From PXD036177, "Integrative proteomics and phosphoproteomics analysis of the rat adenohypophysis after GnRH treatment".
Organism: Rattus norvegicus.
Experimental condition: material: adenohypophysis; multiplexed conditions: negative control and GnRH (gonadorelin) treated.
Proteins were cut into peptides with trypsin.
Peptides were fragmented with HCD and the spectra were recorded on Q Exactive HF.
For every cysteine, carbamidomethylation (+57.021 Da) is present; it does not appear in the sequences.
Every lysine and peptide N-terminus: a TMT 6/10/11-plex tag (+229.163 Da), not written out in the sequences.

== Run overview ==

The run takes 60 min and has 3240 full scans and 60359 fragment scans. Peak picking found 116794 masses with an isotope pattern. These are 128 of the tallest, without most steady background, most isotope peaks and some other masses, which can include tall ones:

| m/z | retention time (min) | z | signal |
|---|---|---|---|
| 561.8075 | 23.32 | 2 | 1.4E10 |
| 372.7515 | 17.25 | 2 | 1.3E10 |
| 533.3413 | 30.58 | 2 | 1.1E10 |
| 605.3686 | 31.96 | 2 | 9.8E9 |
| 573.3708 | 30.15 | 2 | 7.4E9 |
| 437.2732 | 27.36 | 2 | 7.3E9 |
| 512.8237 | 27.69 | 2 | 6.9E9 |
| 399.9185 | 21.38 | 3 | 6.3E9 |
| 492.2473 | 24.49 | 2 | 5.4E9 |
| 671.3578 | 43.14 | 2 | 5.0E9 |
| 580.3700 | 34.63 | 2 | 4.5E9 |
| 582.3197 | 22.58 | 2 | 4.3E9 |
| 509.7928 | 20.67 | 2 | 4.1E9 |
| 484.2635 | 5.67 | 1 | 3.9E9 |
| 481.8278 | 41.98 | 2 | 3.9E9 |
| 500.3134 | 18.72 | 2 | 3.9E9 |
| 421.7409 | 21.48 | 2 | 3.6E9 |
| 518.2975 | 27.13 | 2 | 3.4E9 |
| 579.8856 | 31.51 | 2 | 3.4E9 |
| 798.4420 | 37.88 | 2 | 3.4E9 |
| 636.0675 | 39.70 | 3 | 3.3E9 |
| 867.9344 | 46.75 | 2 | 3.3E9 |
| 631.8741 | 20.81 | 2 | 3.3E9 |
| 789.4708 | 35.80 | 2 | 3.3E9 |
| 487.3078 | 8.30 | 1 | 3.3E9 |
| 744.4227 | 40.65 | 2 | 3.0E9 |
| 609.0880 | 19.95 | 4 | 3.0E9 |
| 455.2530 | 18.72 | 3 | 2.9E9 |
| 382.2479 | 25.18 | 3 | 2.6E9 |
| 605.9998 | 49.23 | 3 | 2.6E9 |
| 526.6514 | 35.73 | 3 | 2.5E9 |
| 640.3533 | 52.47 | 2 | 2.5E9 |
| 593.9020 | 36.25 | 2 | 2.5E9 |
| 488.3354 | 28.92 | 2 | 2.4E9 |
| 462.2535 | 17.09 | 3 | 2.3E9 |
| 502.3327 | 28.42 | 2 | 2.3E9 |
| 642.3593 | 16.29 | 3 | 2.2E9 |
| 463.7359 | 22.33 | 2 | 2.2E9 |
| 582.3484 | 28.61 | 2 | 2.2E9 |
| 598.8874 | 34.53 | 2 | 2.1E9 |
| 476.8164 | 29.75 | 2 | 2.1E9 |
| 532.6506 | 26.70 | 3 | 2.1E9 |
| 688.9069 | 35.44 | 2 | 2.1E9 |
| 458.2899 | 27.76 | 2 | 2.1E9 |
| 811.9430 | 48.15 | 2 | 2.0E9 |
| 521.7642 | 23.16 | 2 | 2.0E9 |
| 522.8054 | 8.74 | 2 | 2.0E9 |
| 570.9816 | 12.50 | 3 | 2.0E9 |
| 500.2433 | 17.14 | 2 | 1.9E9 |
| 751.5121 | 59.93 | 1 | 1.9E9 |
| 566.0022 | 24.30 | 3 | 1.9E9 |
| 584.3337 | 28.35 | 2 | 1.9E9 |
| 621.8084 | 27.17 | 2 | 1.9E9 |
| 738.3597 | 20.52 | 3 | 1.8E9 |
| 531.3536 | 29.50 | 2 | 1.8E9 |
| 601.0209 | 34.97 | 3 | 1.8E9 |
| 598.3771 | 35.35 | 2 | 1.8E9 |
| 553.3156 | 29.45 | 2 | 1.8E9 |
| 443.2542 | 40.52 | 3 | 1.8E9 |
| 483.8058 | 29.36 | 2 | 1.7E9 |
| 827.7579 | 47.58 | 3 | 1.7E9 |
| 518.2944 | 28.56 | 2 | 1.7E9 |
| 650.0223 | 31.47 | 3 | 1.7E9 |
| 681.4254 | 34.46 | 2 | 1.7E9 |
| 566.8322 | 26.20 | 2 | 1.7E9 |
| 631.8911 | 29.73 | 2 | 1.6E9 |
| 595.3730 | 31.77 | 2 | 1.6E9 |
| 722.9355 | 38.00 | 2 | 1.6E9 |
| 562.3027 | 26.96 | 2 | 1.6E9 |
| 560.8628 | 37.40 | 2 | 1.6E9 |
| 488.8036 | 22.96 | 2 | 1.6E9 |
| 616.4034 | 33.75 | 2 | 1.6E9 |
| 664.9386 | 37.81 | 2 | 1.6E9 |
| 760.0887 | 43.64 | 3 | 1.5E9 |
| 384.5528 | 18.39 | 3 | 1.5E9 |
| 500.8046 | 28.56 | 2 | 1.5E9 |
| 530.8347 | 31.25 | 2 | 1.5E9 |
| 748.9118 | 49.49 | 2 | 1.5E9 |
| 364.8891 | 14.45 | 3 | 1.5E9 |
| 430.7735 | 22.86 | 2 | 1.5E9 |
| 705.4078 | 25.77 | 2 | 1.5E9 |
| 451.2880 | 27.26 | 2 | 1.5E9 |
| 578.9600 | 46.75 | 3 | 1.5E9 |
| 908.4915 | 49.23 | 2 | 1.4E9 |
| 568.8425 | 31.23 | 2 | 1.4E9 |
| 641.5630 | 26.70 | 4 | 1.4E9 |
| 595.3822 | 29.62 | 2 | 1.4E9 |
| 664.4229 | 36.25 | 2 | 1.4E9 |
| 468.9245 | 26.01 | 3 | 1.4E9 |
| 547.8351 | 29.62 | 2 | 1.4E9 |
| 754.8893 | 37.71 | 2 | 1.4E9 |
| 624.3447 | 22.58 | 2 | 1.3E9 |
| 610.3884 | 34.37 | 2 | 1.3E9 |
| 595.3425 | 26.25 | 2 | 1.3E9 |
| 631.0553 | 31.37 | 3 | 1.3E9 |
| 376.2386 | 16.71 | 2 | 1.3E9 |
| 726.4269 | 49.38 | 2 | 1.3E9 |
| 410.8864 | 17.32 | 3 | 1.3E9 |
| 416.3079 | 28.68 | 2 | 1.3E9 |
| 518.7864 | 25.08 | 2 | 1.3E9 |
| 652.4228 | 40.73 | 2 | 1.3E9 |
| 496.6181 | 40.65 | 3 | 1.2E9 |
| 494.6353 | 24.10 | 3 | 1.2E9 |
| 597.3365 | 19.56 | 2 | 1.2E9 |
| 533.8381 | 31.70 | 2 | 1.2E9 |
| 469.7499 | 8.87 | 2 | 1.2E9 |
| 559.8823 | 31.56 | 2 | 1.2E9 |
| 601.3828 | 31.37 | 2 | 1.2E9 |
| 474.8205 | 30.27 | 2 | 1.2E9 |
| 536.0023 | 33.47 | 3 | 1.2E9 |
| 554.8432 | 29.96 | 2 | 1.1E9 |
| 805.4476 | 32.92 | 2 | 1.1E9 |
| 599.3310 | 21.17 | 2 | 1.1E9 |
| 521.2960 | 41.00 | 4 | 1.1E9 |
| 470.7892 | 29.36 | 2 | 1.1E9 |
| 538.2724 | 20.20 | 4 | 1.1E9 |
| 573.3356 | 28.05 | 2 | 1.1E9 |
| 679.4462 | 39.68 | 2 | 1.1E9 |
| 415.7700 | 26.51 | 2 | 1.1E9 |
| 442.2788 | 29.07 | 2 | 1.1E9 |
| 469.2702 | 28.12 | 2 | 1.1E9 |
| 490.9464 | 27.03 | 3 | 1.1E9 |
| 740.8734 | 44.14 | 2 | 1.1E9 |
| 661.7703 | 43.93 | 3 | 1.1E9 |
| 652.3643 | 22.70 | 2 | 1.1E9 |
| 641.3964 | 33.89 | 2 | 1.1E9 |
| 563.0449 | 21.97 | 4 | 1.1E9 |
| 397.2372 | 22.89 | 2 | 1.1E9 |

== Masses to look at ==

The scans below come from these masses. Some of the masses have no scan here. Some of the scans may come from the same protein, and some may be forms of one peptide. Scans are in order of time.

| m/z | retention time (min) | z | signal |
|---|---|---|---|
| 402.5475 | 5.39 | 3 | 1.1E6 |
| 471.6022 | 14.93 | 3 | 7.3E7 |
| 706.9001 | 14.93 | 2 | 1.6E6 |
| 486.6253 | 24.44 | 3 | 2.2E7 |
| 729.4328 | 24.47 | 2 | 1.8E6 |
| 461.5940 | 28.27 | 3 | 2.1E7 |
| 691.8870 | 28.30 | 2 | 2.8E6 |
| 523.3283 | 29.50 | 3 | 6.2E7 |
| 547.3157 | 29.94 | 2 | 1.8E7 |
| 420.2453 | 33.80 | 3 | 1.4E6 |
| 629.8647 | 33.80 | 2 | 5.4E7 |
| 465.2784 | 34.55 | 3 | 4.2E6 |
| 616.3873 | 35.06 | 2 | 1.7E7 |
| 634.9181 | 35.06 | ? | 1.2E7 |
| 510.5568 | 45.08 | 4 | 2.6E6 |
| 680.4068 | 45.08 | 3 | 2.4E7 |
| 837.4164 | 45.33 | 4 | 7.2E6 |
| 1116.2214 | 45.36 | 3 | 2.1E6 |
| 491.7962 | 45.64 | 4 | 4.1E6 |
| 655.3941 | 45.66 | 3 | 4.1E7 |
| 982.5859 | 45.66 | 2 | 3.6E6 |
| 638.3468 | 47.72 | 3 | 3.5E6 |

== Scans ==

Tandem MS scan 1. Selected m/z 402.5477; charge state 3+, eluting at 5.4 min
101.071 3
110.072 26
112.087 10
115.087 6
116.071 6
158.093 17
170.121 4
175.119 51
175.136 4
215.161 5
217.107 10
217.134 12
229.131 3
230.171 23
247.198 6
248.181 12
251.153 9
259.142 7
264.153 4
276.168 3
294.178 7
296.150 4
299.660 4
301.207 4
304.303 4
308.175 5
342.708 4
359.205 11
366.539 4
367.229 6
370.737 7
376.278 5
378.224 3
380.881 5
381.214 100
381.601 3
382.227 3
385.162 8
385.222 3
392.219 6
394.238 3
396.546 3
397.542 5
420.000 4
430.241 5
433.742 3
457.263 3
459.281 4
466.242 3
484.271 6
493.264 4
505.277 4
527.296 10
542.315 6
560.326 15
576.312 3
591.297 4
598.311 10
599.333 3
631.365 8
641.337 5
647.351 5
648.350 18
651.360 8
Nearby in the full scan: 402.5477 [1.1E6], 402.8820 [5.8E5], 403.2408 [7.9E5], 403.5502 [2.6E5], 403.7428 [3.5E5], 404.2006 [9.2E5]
Peptide candidates:
1. RDNPAM(+15.99)TR (prob. 99%)
Peak identities:
  112.087 Imm-R-NH3
  158.093 y_1-NH3
  175.119 y_1
  230.171 intact tag
  251.153 b_2 2+
  259.142 y_2-NH3
  264.153 y_5-CH4SO 2+
  276.168 y_2
  296.150 y_5 2+
  299.660 b_3-NH3 2+
  308.175 b_3 2+
  359.205 y_3-CH4SO
  381.214 prec-CH4SO 3+
  392.219 b_5 2+
  396.546 prec-H2O 3+
  430.241 y_4-CH4SO
  484.271 b_2-NH3
  527.296 y_5-CH4SO
  591.297 y_5
  598.311 b_3-NH3
  641.337 y_6-CH4SO

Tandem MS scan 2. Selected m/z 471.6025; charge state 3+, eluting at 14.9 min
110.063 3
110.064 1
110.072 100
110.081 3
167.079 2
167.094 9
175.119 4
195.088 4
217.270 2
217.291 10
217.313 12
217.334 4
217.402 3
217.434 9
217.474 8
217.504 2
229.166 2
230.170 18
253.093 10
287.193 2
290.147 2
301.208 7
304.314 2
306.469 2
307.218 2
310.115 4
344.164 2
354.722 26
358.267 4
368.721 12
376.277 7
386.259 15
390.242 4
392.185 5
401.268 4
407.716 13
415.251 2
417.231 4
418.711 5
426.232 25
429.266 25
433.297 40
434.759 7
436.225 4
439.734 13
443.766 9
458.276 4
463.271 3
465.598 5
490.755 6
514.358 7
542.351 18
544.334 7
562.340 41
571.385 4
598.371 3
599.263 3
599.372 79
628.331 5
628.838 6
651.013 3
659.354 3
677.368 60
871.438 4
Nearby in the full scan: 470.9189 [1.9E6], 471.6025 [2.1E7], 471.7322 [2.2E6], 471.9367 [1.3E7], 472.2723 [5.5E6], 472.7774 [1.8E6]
Peptide candidates:
1. AQLGHDEGK (prob. 99%)
Peak identities:
  110.072 Imm-H
  167.094 GH-CO internal
  195.088 GH internal
  230.170 intact tag
  253.093 HD internal
  301.208 b_1
  310.115 GHD internal
  358.267 y_1-H2O
  368.721 b_5 2+
  376.277 y_1
  401.268 a_2
  407.716 y_5 2+
  417.231 b_6-H2O 2+
  426.232 b_6 2+
  429.266 b_2
  433.297 y_2
  436.225 y_6 2+
  465.598 prec-H2O 3+
  490.755 b_7 2+
  514.358 a_3
  542.351 b_3
  544.334 y_3-H2O
  562.340 y_3
  599.372 b_4
  659.354 y_4-H2O
  677.368 y_4

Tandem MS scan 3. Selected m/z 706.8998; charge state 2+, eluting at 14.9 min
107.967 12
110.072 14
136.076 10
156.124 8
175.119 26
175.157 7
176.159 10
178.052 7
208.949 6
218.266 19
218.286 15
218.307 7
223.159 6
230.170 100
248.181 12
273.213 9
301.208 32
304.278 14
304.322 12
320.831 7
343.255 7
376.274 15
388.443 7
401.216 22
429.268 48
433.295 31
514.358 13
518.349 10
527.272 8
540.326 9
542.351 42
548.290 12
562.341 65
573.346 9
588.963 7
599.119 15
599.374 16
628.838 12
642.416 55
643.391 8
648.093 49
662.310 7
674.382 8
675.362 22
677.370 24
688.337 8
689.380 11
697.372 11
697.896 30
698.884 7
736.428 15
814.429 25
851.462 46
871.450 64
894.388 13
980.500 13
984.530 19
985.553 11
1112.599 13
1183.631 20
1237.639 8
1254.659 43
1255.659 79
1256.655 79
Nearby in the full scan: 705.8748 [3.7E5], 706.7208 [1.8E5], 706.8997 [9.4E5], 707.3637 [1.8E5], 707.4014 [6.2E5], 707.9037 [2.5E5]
The same neutral mass as scan 2, at another charge and at about the same time. Recurring here: scan 2's b_1, b_2, b_3, b_4, y_1, y_2, y_3 and y_4.
Peptide candidates:
1. AQLGHDEGK (prob. 99%)
Peak identities:
  110.072 Imm-H
  230.170 intact tag
  273.213 a_1
  301.208 b_1
  376.274 y_1
  429.268 b_2
  433.295 y_2
  514.358 a_3
  542.351 b_3
  548.290 y_8-NH3 2+
  562.341 y_3
  599.374 b_4
  677.370 y_4
  697.896 prec-H2O 2+
  736.428 b_5
  814.429 y_5
  851.462 b_6
  871.450 y_6
  980.500 b_7
  984.530 y_7
  1112.599 y_8

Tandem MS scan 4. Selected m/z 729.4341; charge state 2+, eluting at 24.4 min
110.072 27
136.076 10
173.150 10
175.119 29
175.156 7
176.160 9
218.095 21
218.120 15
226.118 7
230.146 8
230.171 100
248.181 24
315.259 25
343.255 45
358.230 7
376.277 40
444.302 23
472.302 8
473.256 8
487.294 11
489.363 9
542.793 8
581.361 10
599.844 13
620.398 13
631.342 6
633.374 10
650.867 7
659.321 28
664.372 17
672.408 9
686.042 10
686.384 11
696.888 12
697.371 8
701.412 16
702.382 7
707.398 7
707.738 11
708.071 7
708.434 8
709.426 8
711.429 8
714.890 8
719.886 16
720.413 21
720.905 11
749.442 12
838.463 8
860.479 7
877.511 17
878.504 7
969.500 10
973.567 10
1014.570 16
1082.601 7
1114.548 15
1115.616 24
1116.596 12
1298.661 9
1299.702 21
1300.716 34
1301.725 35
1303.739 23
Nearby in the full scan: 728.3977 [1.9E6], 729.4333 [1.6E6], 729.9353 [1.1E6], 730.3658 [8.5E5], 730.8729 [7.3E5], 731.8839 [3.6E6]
Peptide candidates:
1. ITHQEMIK (prob. 99%)
Peak identities:
  110.072 Imm-H
  230.171 intact tag
  315.259 a_1
  343.255 b_1
  376.277 y_1
  444.302 b_2
  489.363 y_2
  581.361 b_3
  620.398 y_3
  709.426 b_4
  720.413 prec-H2O 2+
  720.905 prec-NH3 2+
  749.442 y_4
  838.463 b_5
  860.479 y_5-NH3
  877.511 y_5
  969.500 b_6
  1014.570 y_6
  1082.601 b_7
  1115.616 y_7

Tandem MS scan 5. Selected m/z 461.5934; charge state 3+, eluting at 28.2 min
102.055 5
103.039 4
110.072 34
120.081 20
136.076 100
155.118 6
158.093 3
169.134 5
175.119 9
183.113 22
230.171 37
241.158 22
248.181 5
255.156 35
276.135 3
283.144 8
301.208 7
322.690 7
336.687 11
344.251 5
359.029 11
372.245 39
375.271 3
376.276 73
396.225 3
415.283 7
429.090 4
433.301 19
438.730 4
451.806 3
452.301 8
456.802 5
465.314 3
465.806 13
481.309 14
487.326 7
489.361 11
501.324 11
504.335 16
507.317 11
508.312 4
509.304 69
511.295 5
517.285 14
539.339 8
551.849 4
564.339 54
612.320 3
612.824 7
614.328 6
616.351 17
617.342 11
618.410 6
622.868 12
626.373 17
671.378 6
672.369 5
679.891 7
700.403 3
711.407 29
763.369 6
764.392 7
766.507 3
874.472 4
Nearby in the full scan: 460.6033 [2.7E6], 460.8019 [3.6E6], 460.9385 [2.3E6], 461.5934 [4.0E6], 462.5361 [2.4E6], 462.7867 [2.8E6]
Peptide candidates:
1. AAHYFGMK (prob. 99%)
Peak identities:
  110.072 Imm-H
  120.081 Imm-F
  136.076 Imm-Y
  230.171 intact tag
  255.156 b_3 2+
  301.208 b_1
  336.687 b_4 2+
  344.251 a_2
  372.245 b_2
  376.276 y_1
  438.730 b_6 2+
  481.309 a_3
  507.317 y_2
  509.304 b_3
  564.339 y_3
  672.369 b_4
  711.407 y_4
  874.472 y_5

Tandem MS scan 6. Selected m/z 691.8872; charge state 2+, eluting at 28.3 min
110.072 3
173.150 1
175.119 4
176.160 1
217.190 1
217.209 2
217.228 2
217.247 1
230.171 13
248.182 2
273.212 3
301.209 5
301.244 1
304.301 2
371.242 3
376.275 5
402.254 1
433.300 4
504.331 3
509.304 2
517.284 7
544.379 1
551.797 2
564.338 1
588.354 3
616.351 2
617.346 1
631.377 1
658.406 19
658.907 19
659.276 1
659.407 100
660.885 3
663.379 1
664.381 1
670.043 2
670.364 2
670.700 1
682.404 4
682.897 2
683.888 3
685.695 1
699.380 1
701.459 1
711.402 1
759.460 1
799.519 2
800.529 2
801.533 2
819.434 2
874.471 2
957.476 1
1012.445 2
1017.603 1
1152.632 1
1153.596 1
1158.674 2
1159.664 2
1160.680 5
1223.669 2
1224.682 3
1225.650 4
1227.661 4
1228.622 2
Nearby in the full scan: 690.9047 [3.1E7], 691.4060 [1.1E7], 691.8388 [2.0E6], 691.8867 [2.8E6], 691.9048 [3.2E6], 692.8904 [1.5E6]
The same neutral mass as scan 5, at another charge and at about the same time. The peaks in common include that scan's b_1, b_3, y_1, y_3, y_4 and y_5.
Peptide candidates:
1. AAHYFGMK (prob. 90%)
Peak identities:
  110.072 Imm-H
  230.171 intact tag
  273.212 a_1
  301.209 b_1
  376.275 y_1
  509.304 b_3
  564.338 y_3
  711.402 y_4
  819.434 b_5
  874.471 y_5

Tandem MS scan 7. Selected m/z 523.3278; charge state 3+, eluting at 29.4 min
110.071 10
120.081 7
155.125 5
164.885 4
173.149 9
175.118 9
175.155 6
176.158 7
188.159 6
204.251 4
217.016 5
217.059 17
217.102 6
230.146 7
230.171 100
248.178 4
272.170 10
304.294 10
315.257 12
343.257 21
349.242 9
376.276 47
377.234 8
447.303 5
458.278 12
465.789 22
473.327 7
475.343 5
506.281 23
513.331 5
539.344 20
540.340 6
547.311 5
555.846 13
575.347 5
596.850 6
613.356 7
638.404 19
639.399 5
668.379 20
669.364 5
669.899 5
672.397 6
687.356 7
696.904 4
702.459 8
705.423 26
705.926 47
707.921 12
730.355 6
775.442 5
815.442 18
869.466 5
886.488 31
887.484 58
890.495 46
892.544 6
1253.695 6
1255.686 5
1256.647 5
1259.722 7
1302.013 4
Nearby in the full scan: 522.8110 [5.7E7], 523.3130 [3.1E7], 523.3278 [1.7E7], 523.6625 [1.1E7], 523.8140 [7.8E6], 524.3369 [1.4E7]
Peptide candidates:
1. LDKDYVK (prob. 95%)
Peak identities:
  230.171 intact tag
  315.257 a_1
  343.257 b_1
  376.276 y_1
  458.278 b_2
  465.789 b_4 2+
  475.343 y_2
  547.311 b_5 2+
  555.846 y_5 2+
  596.850 b_6 2+
  613.356 y_6 2+
  638.404 y_3

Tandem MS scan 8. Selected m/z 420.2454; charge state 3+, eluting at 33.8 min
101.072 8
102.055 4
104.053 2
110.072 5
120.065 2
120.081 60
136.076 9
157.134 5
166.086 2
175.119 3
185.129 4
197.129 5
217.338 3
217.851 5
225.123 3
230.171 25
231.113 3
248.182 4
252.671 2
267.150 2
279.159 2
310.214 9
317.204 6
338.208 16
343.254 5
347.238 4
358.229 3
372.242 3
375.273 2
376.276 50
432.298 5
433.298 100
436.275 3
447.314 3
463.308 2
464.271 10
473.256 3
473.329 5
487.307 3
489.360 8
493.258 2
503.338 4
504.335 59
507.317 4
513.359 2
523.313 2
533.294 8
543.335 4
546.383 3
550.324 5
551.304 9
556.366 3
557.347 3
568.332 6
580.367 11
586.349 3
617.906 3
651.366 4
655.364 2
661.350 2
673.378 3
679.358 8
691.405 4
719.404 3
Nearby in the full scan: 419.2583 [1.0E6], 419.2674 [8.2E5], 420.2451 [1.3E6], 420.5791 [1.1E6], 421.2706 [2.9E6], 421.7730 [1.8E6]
Peptide candidates:
1. SFSQFGK (prob. 98%)
Peak identities:
  101.072 Imm-Q
  120.081 Imm-F
  230.171 intact tag
  317.204 b_1
  376.276 y_1
  433.298 y_2
  436.275 a_2
  464.271 b_2
  523.313 a_3
  533.294 b_3-H2O
  551.304 b_3
  580.367 y_3
  651.366 a_4
  661.350 b_4-H2O
  679.358 b_4
  691.405 y_4-NH3

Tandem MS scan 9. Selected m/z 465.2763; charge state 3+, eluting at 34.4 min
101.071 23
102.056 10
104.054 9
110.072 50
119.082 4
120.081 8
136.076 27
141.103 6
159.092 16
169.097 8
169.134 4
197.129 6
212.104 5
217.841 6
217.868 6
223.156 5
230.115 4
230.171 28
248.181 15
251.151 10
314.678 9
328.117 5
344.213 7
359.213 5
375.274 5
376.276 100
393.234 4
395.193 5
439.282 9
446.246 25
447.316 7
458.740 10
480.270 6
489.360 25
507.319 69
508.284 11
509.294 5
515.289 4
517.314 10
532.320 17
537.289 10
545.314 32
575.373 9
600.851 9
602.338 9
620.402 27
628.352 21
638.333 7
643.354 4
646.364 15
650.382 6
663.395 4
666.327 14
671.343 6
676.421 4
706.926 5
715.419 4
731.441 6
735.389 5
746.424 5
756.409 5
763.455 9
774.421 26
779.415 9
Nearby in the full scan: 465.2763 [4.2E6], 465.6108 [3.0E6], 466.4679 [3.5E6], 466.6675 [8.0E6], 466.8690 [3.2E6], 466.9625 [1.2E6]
Peptide candidates:
1. ESVTQIMK (prob. 99%)
Peak identities:
  101.071 Imm-Q
  102.056 Imm-E
  104.054 Imm-M
  212.104 TQ-H2O internal
  230.115 TQ internal
  230.171 intact tag
  359.213 b_1
  376.276 y_1
  446.246 b_2
  507.319 y_2
  517.314 a_3
  545.314 b_3
  620.402 y_3
  628.352 b_4-H2O
  646.364 b_4
  746.424 a_5
  756.409 b_5-H2O
  774.421 b_5

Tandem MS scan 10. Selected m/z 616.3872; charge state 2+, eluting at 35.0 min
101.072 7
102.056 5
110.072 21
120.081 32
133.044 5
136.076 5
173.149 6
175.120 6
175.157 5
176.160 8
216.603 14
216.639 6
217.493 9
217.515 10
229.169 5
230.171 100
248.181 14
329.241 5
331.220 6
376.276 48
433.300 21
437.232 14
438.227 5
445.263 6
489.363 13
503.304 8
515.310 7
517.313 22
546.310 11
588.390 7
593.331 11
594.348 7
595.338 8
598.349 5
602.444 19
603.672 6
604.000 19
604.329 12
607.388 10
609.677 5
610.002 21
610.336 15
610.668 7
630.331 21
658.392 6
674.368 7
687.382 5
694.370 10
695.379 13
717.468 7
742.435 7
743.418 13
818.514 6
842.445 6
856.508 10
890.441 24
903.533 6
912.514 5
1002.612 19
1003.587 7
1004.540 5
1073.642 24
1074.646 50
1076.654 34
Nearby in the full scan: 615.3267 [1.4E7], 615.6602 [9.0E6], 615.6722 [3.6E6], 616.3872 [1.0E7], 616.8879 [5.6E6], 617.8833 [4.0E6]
Peptide candidates:
1. PSTDLLK (prob. 95%)
Peak identities:
  230.171 intact tag
  376.276 y_1
  489.363 y_2
  515.310 b_3
  602.444 y_3
  607.388 prec-H2O 2+
  630.331 b_4
  717.468 y_4
  743.418 b_5
  818.514 y_5
  856.508 b_6
Further peaks fit a co-eluting peptide: TGGTQTDLFTCGK, 3+, precursor 615.33. Ions: y_2 433.300, b_3 445.263, b_4 546.310, y_3 593.331, b_5 674.368, b_7 890.441

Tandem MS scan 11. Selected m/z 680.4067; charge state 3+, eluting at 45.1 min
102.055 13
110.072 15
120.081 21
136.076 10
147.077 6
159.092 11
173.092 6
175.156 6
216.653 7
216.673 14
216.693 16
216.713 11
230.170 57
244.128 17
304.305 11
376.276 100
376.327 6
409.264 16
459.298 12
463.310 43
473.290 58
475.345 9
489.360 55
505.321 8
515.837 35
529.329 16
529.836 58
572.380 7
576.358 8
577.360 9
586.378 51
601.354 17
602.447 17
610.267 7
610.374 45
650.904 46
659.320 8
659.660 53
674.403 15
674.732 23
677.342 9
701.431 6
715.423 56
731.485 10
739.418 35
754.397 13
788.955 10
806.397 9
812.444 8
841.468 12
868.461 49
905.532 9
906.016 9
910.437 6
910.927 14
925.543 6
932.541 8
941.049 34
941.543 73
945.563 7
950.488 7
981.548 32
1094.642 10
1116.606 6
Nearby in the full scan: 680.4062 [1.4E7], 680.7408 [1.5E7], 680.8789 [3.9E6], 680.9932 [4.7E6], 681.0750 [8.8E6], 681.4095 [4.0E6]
Peptide candidates:
1. TKEQILEEFSK (prob. 99%)
Peak identities:
  102.055 Imm-E
  120.081 Imm-F
  230.170 intact tag
  376.276 y_1
  409.264 b_3 2+
  463.310 y_2
  473.290 b_4 2+
  529.836 b_5 2+
  586.378 b_6 2+
  610.374 y_3
  650.904 b_7 2+
  674.403 prec-H2O 3+
  674.732 prec-NH3 3+
  715.423 b_8 2+
  739.418 y_4
  788.955 b_9 2+
  868.461 y_5
  945.563 b_4
  981.548 y_6
  1094.642 y_7
Further peaks fit a co-eluting peptide: GNLSPNLLM(+15.99)HQGPPDTAELIK, 4+, precursor 680.63. Ions: y_2 489.360, b_4 601.354, y_3 602.447, y_4 731.485, b_6 812.444

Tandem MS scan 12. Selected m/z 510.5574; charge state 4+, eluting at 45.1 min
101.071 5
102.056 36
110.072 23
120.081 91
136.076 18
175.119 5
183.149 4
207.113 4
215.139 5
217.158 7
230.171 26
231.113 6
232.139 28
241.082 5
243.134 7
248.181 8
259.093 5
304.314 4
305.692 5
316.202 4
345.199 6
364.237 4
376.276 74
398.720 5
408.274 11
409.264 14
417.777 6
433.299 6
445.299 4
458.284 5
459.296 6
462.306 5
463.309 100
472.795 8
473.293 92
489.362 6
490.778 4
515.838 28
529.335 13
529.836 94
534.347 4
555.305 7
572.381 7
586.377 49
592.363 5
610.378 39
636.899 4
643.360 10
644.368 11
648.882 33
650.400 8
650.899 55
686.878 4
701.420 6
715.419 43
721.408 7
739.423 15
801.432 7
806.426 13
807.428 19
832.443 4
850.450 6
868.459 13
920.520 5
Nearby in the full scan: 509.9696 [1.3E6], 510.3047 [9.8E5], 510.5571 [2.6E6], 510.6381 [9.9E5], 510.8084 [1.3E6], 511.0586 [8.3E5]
The same neutral mass as scan 11, in a different charge state and at about the same time. Shared peaks include that scan's b_6 2+, b_7 2+, b_8 2+, y_1, y_2, y_3, y_4 and y_5.
Peptide candidates:
1. TKEQILEEFSK (prob. 99%)
Peak identities:
  101.071 Imm-Q
  102.056 Imm-E
  120.081 Imm-F
  215.139 LE-CO internal
  230.171 intact tag
  241.082 EE-H2O internal
  243.134 LE internal
  259.093 EE internal
  305.692 y_3 2+
  376.276 y_1
  409.264 b_3 2+
  445.299 y_2-H2O
  463.309 y_2
  473.293 b_4 2+
  529.836 b_5 2+
  586.377 b_6 2+
  592.363 y_3-H2O
  610.378 y_3
  650.899 b_7 2+
  715.419 b_8 2+
  721.408 y_4-H2O
  739.423 y_4
  850.450 y_5-H2O
  868.459 y_5

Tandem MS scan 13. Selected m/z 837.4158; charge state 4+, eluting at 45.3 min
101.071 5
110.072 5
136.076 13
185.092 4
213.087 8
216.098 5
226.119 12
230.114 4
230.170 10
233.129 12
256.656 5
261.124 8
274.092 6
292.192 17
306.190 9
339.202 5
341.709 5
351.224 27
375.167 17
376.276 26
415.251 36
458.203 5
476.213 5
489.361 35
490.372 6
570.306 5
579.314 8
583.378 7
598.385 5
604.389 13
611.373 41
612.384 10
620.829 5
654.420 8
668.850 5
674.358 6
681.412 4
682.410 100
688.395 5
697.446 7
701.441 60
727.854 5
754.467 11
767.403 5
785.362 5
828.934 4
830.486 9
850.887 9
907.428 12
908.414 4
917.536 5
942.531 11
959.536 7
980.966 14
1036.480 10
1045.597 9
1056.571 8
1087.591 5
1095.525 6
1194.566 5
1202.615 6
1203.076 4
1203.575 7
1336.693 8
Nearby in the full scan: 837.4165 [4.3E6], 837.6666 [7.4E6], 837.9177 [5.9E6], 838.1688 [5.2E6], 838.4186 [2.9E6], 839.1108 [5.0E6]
Peptide candidates:
1. GQPVAPYNTTQFLMDDHDQEEPDLK (prob. 99%)
Peak identities:
  101.071 Imm-Q
  110.072 Imm-H
  136.076 Imm-Y
  185.092 PD-CO internal
  213.087 PD internal
  216.098 NT internal
  226.119 QP internal
  230.114 TQ internal
  230.170 intact tag
  233.129 PY-CO internal
  261.124 PY internal
  351.224 y_4 2+
  375.167 PYN internal
  376.276 y_1
  415.251 b_2
  476.213 PYNT internal
  489.361 y_2
  583.378 a_4
  604.389 y_3
  611.373 b_4
  654.420 a_5
  682.410 b_5
  701.441 y_4
  727.854 y_10 2+
  785.362 y_11 2+
  830.486 y_5
  850.887 y_12 2+
  907.428 y_13 2+
  942.531 b_7
  959.536 y_6
  980.966 y_14 2+
  1036.480 y_15-NH3 2+
  1056.571 b_8
  1087.591 y_7
  1095.525 y_16 2+
  1194.566 b_19 2+
  1202.615 y_8
  1203.076 y_18 2+
  1203.575 y_18 2+ iso1
Further peaks fit a co-eluting peptide: IPSAVGYQPTLATDMGTM(+15.99)QER, 3+, precursor 837.75. Ions: b_5 697.446, b_6 754.467, b_7 917.536, b_8 1045.597

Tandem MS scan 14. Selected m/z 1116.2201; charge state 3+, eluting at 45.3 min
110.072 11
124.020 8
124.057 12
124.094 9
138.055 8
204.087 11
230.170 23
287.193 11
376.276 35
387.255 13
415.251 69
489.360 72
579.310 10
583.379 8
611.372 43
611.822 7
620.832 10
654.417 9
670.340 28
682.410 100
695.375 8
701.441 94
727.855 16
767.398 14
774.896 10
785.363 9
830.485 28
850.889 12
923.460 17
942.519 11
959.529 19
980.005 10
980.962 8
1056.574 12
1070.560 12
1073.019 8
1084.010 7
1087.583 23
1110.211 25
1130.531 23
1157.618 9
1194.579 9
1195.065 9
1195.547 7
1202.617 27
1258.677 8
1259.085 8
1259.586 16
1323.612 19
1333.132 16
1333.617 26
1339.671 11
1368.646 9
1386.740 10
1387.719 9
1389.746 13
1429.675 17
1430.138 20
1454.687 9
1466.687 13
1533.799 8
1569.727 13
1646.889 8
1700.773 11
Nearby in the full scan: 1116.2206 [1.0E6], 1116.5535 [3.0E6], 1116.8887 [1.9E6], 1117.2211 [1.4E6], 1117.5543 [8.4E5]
The same neutral mass as scan 13, in a different charge state and at about the same time. Shared peaks include that scan's y_5, y_6, y_7, y_8, y_10 2+, y_11 2+, y_12 2+ and y_14 2+.
Peptide candidates:
1. GQPVAPYNTTQFLMDDHDQEEPDLK (prob. 99%)
Peak identities:
  110.072 Imm-H
  230.170 intact tag
  287.193 b_1
  376.276 y_1
  387.255 a_2
  415.251 b_2
  489.360 y_2
  583.379 a_4
  611.372 b_4
  654.417 a_5
  670.340 y_9 2+
  682.410 b_5
  701.441 y_4
  727.855 y_10 2+
  785.363 y_11 2+
  830.485 y_5
  850.889 y_12 2+
  942.519 b_7
  959.529 y_6
  980.962 y_14 2+
  1056.574 b_8
  1070.560 y_7-NH3
  1073.019 b_17 2+
  1087.583 y_7
  1110.211 prec-H2O 3+
  1130.531 b_18 2+
  1157.618 b_9
  1194.579 b_19 2+
  1202.617 y_8
  1258.677 b_10
  1259.085 b_20 2+
  1259.586 b_20 2+ iso1
  1323.612 b_21 2+
  1333.132 y_20 2+
  1339.671 y_9
  1368.646 y_21 2+
  1386.740 b_11
  1454.687 y_10
  1466.687 y_23 2+
  1533.799 b_12
  1569.727 y_11
  1646.889 b_13
  1700.773 y_12

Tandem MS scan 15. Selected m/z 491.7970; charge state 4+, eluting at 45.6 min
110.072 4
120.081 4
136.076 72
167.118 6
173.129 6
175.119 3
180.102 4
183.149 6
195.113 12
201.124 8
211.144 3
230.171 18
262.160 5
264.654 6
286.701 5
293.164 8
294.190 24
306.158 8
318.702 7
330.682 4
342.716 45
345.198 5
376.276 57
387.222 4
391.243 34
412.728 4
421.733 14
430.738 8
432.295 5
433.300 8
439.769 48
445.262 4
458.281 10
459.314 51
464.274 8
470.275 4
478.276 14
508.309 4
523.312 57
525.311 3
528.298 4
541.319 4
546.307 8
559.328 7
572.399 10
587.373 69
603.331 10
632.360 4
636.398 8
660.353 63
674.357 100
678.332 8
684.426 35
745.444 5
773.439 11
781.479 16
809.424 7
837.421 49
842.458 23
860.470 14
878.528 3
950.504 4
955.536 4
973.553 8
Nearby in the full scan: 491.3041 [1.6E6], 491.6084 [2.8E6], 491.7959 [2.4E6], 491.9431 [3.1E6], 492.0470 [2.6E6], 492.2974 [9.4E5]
Peptide candidates:
1. ASGTGGLSLLPPPPGGK (prob. 99%)
Peak identities:
  167.118 PP-CO internal
  173.129 LS-CO internal
  183.149 LP-CO internal
  195.113 PP internal
  201.124 LS internal
  211.144 LP internal
  230.171 intact tag
  294.190 y_4 2+
  342.716 y_5 2+
  376.276 y_1
  391.243 y_6 2+
  433.300 y_2
  439.769 y_7 2+
  445.262 b_3
  528.298 b_4-H2O
  546.307 b_4
  587.373 y_4
  603.331 b_5
  632.360 a_6
  660.353 b_6
  684.426 y_5
  745.444 a_7
  773.439 b_7
  781.479 y_6
  842.458 b_8-H2O
  860.470 b_8
  878.528 y_7
  955.536 b_9-H2O
  973.553 b_9

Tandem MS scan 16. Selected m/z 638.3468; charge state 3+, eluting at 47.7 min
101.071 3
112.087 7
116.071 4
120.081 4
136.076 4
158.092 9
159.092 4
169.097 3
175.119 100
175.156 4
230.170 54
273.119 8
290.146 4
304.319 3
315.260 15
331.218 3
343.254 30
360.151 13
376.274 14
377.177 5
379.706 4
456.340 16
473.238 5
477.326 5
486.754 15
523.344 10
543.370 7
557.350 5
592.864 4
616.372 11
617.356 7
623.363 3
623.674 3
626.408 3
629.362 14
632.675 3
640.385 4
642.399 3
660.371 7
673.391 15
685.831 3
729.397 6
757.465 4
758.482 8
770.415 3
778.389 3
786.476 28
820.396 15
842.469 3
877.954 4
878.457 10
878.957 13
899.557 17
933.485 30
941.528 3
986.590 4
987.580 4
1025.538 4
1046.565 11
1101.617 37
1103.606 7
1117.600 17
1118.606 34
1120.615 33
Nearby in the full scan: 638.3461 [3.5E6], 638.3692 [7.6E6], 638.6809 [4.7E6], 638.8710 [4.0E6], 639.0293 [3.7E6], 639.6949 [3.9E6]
Peptide candidates: unknown

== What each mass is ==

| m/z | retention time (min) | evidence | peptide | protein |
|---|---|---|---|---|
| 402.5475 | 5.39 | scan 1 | RDNPAM(+15.99)TR | Hars1 |
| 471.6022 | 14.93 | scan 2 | AQLGHDEGK | Hars1 |
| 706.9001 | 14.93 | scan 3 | AQLGHDEGK | Hars1 |
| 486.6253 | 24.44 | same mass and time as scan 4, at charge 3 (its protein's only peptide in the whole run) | ITHQEMIK | Apip (rests on one peptide) |
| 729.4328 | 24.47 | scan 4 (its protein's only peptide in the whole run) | ITHQEMIK | Apip (rests on one peptide) |
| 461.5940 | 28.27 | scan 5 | AAHYFGMK | Sgpl1 |
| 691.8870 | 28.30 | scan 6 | AAHYFGMK | Sgpl1 |
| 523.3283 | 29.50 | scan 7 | LDKDYVK | Sgpl1 |
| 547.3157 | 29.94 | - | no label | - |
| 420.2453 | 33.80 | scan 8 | SFSQFGK | Syncrip |
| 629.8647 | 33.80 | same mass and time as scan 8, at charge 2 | SFSQFGK | Syncrip |
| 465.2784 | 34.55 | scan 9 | ESVTQIMK | Sgpl1 |
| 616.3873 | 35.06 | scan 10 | PSTDLLK | Sgpl1 |
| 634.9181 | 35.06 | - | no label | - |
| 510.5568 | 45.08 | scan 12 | TKEQILEEFSK | Syncrip |
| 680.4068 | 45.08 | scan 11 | TKEQILEEFSK | Syncrip |
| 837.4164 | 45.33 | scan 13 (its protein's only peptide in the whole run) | GQPVAPYNTTQFLMDDHDQEEPDLK | Hexim1 (rests on one peptide) |
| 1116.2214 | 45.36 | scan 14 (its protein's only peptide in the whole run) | GQPVAPYNTTQFLMDDHDQEEPDLK | Hexim1 (rests on one peptide) |
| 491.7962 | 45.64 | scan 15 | ASGTGGLSLLPPPPGGK | Necap1 |
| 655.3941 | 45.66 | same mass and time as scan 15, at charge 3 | ASGTGGLSLLPPPPGGK | Necap1 |
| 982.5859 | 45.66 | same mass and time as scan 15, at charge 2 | ASGTGGLSLLPPPPGGK | Necap1 |
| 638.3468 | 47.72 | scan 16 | no label | - |

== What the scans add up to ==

- Scans 1, 2 and 3: 2 peptides of Histidine--tRNA ligase, cytoplasmic (Hars1, Q4QQV4). These scans cover residues 43-51 and 158-165 of its 508 residues.
- Scans 5, 6, 7, 9 and 10: 4 peptides of Sphingosine-1-phosphate lyase 1 (Sgpl1, Q8CHN6). These scans cover residues 2-8, 108-114, 248-255 and 506-513 of its 568 residues.
- Scans 8, 11 and 12: 2 peptides of Heterogeneous nuclear ribonucleoprotein Q (Syncrip, Q7TP47). These scans cover residues 165-175 and 267-273 of its 533 residues.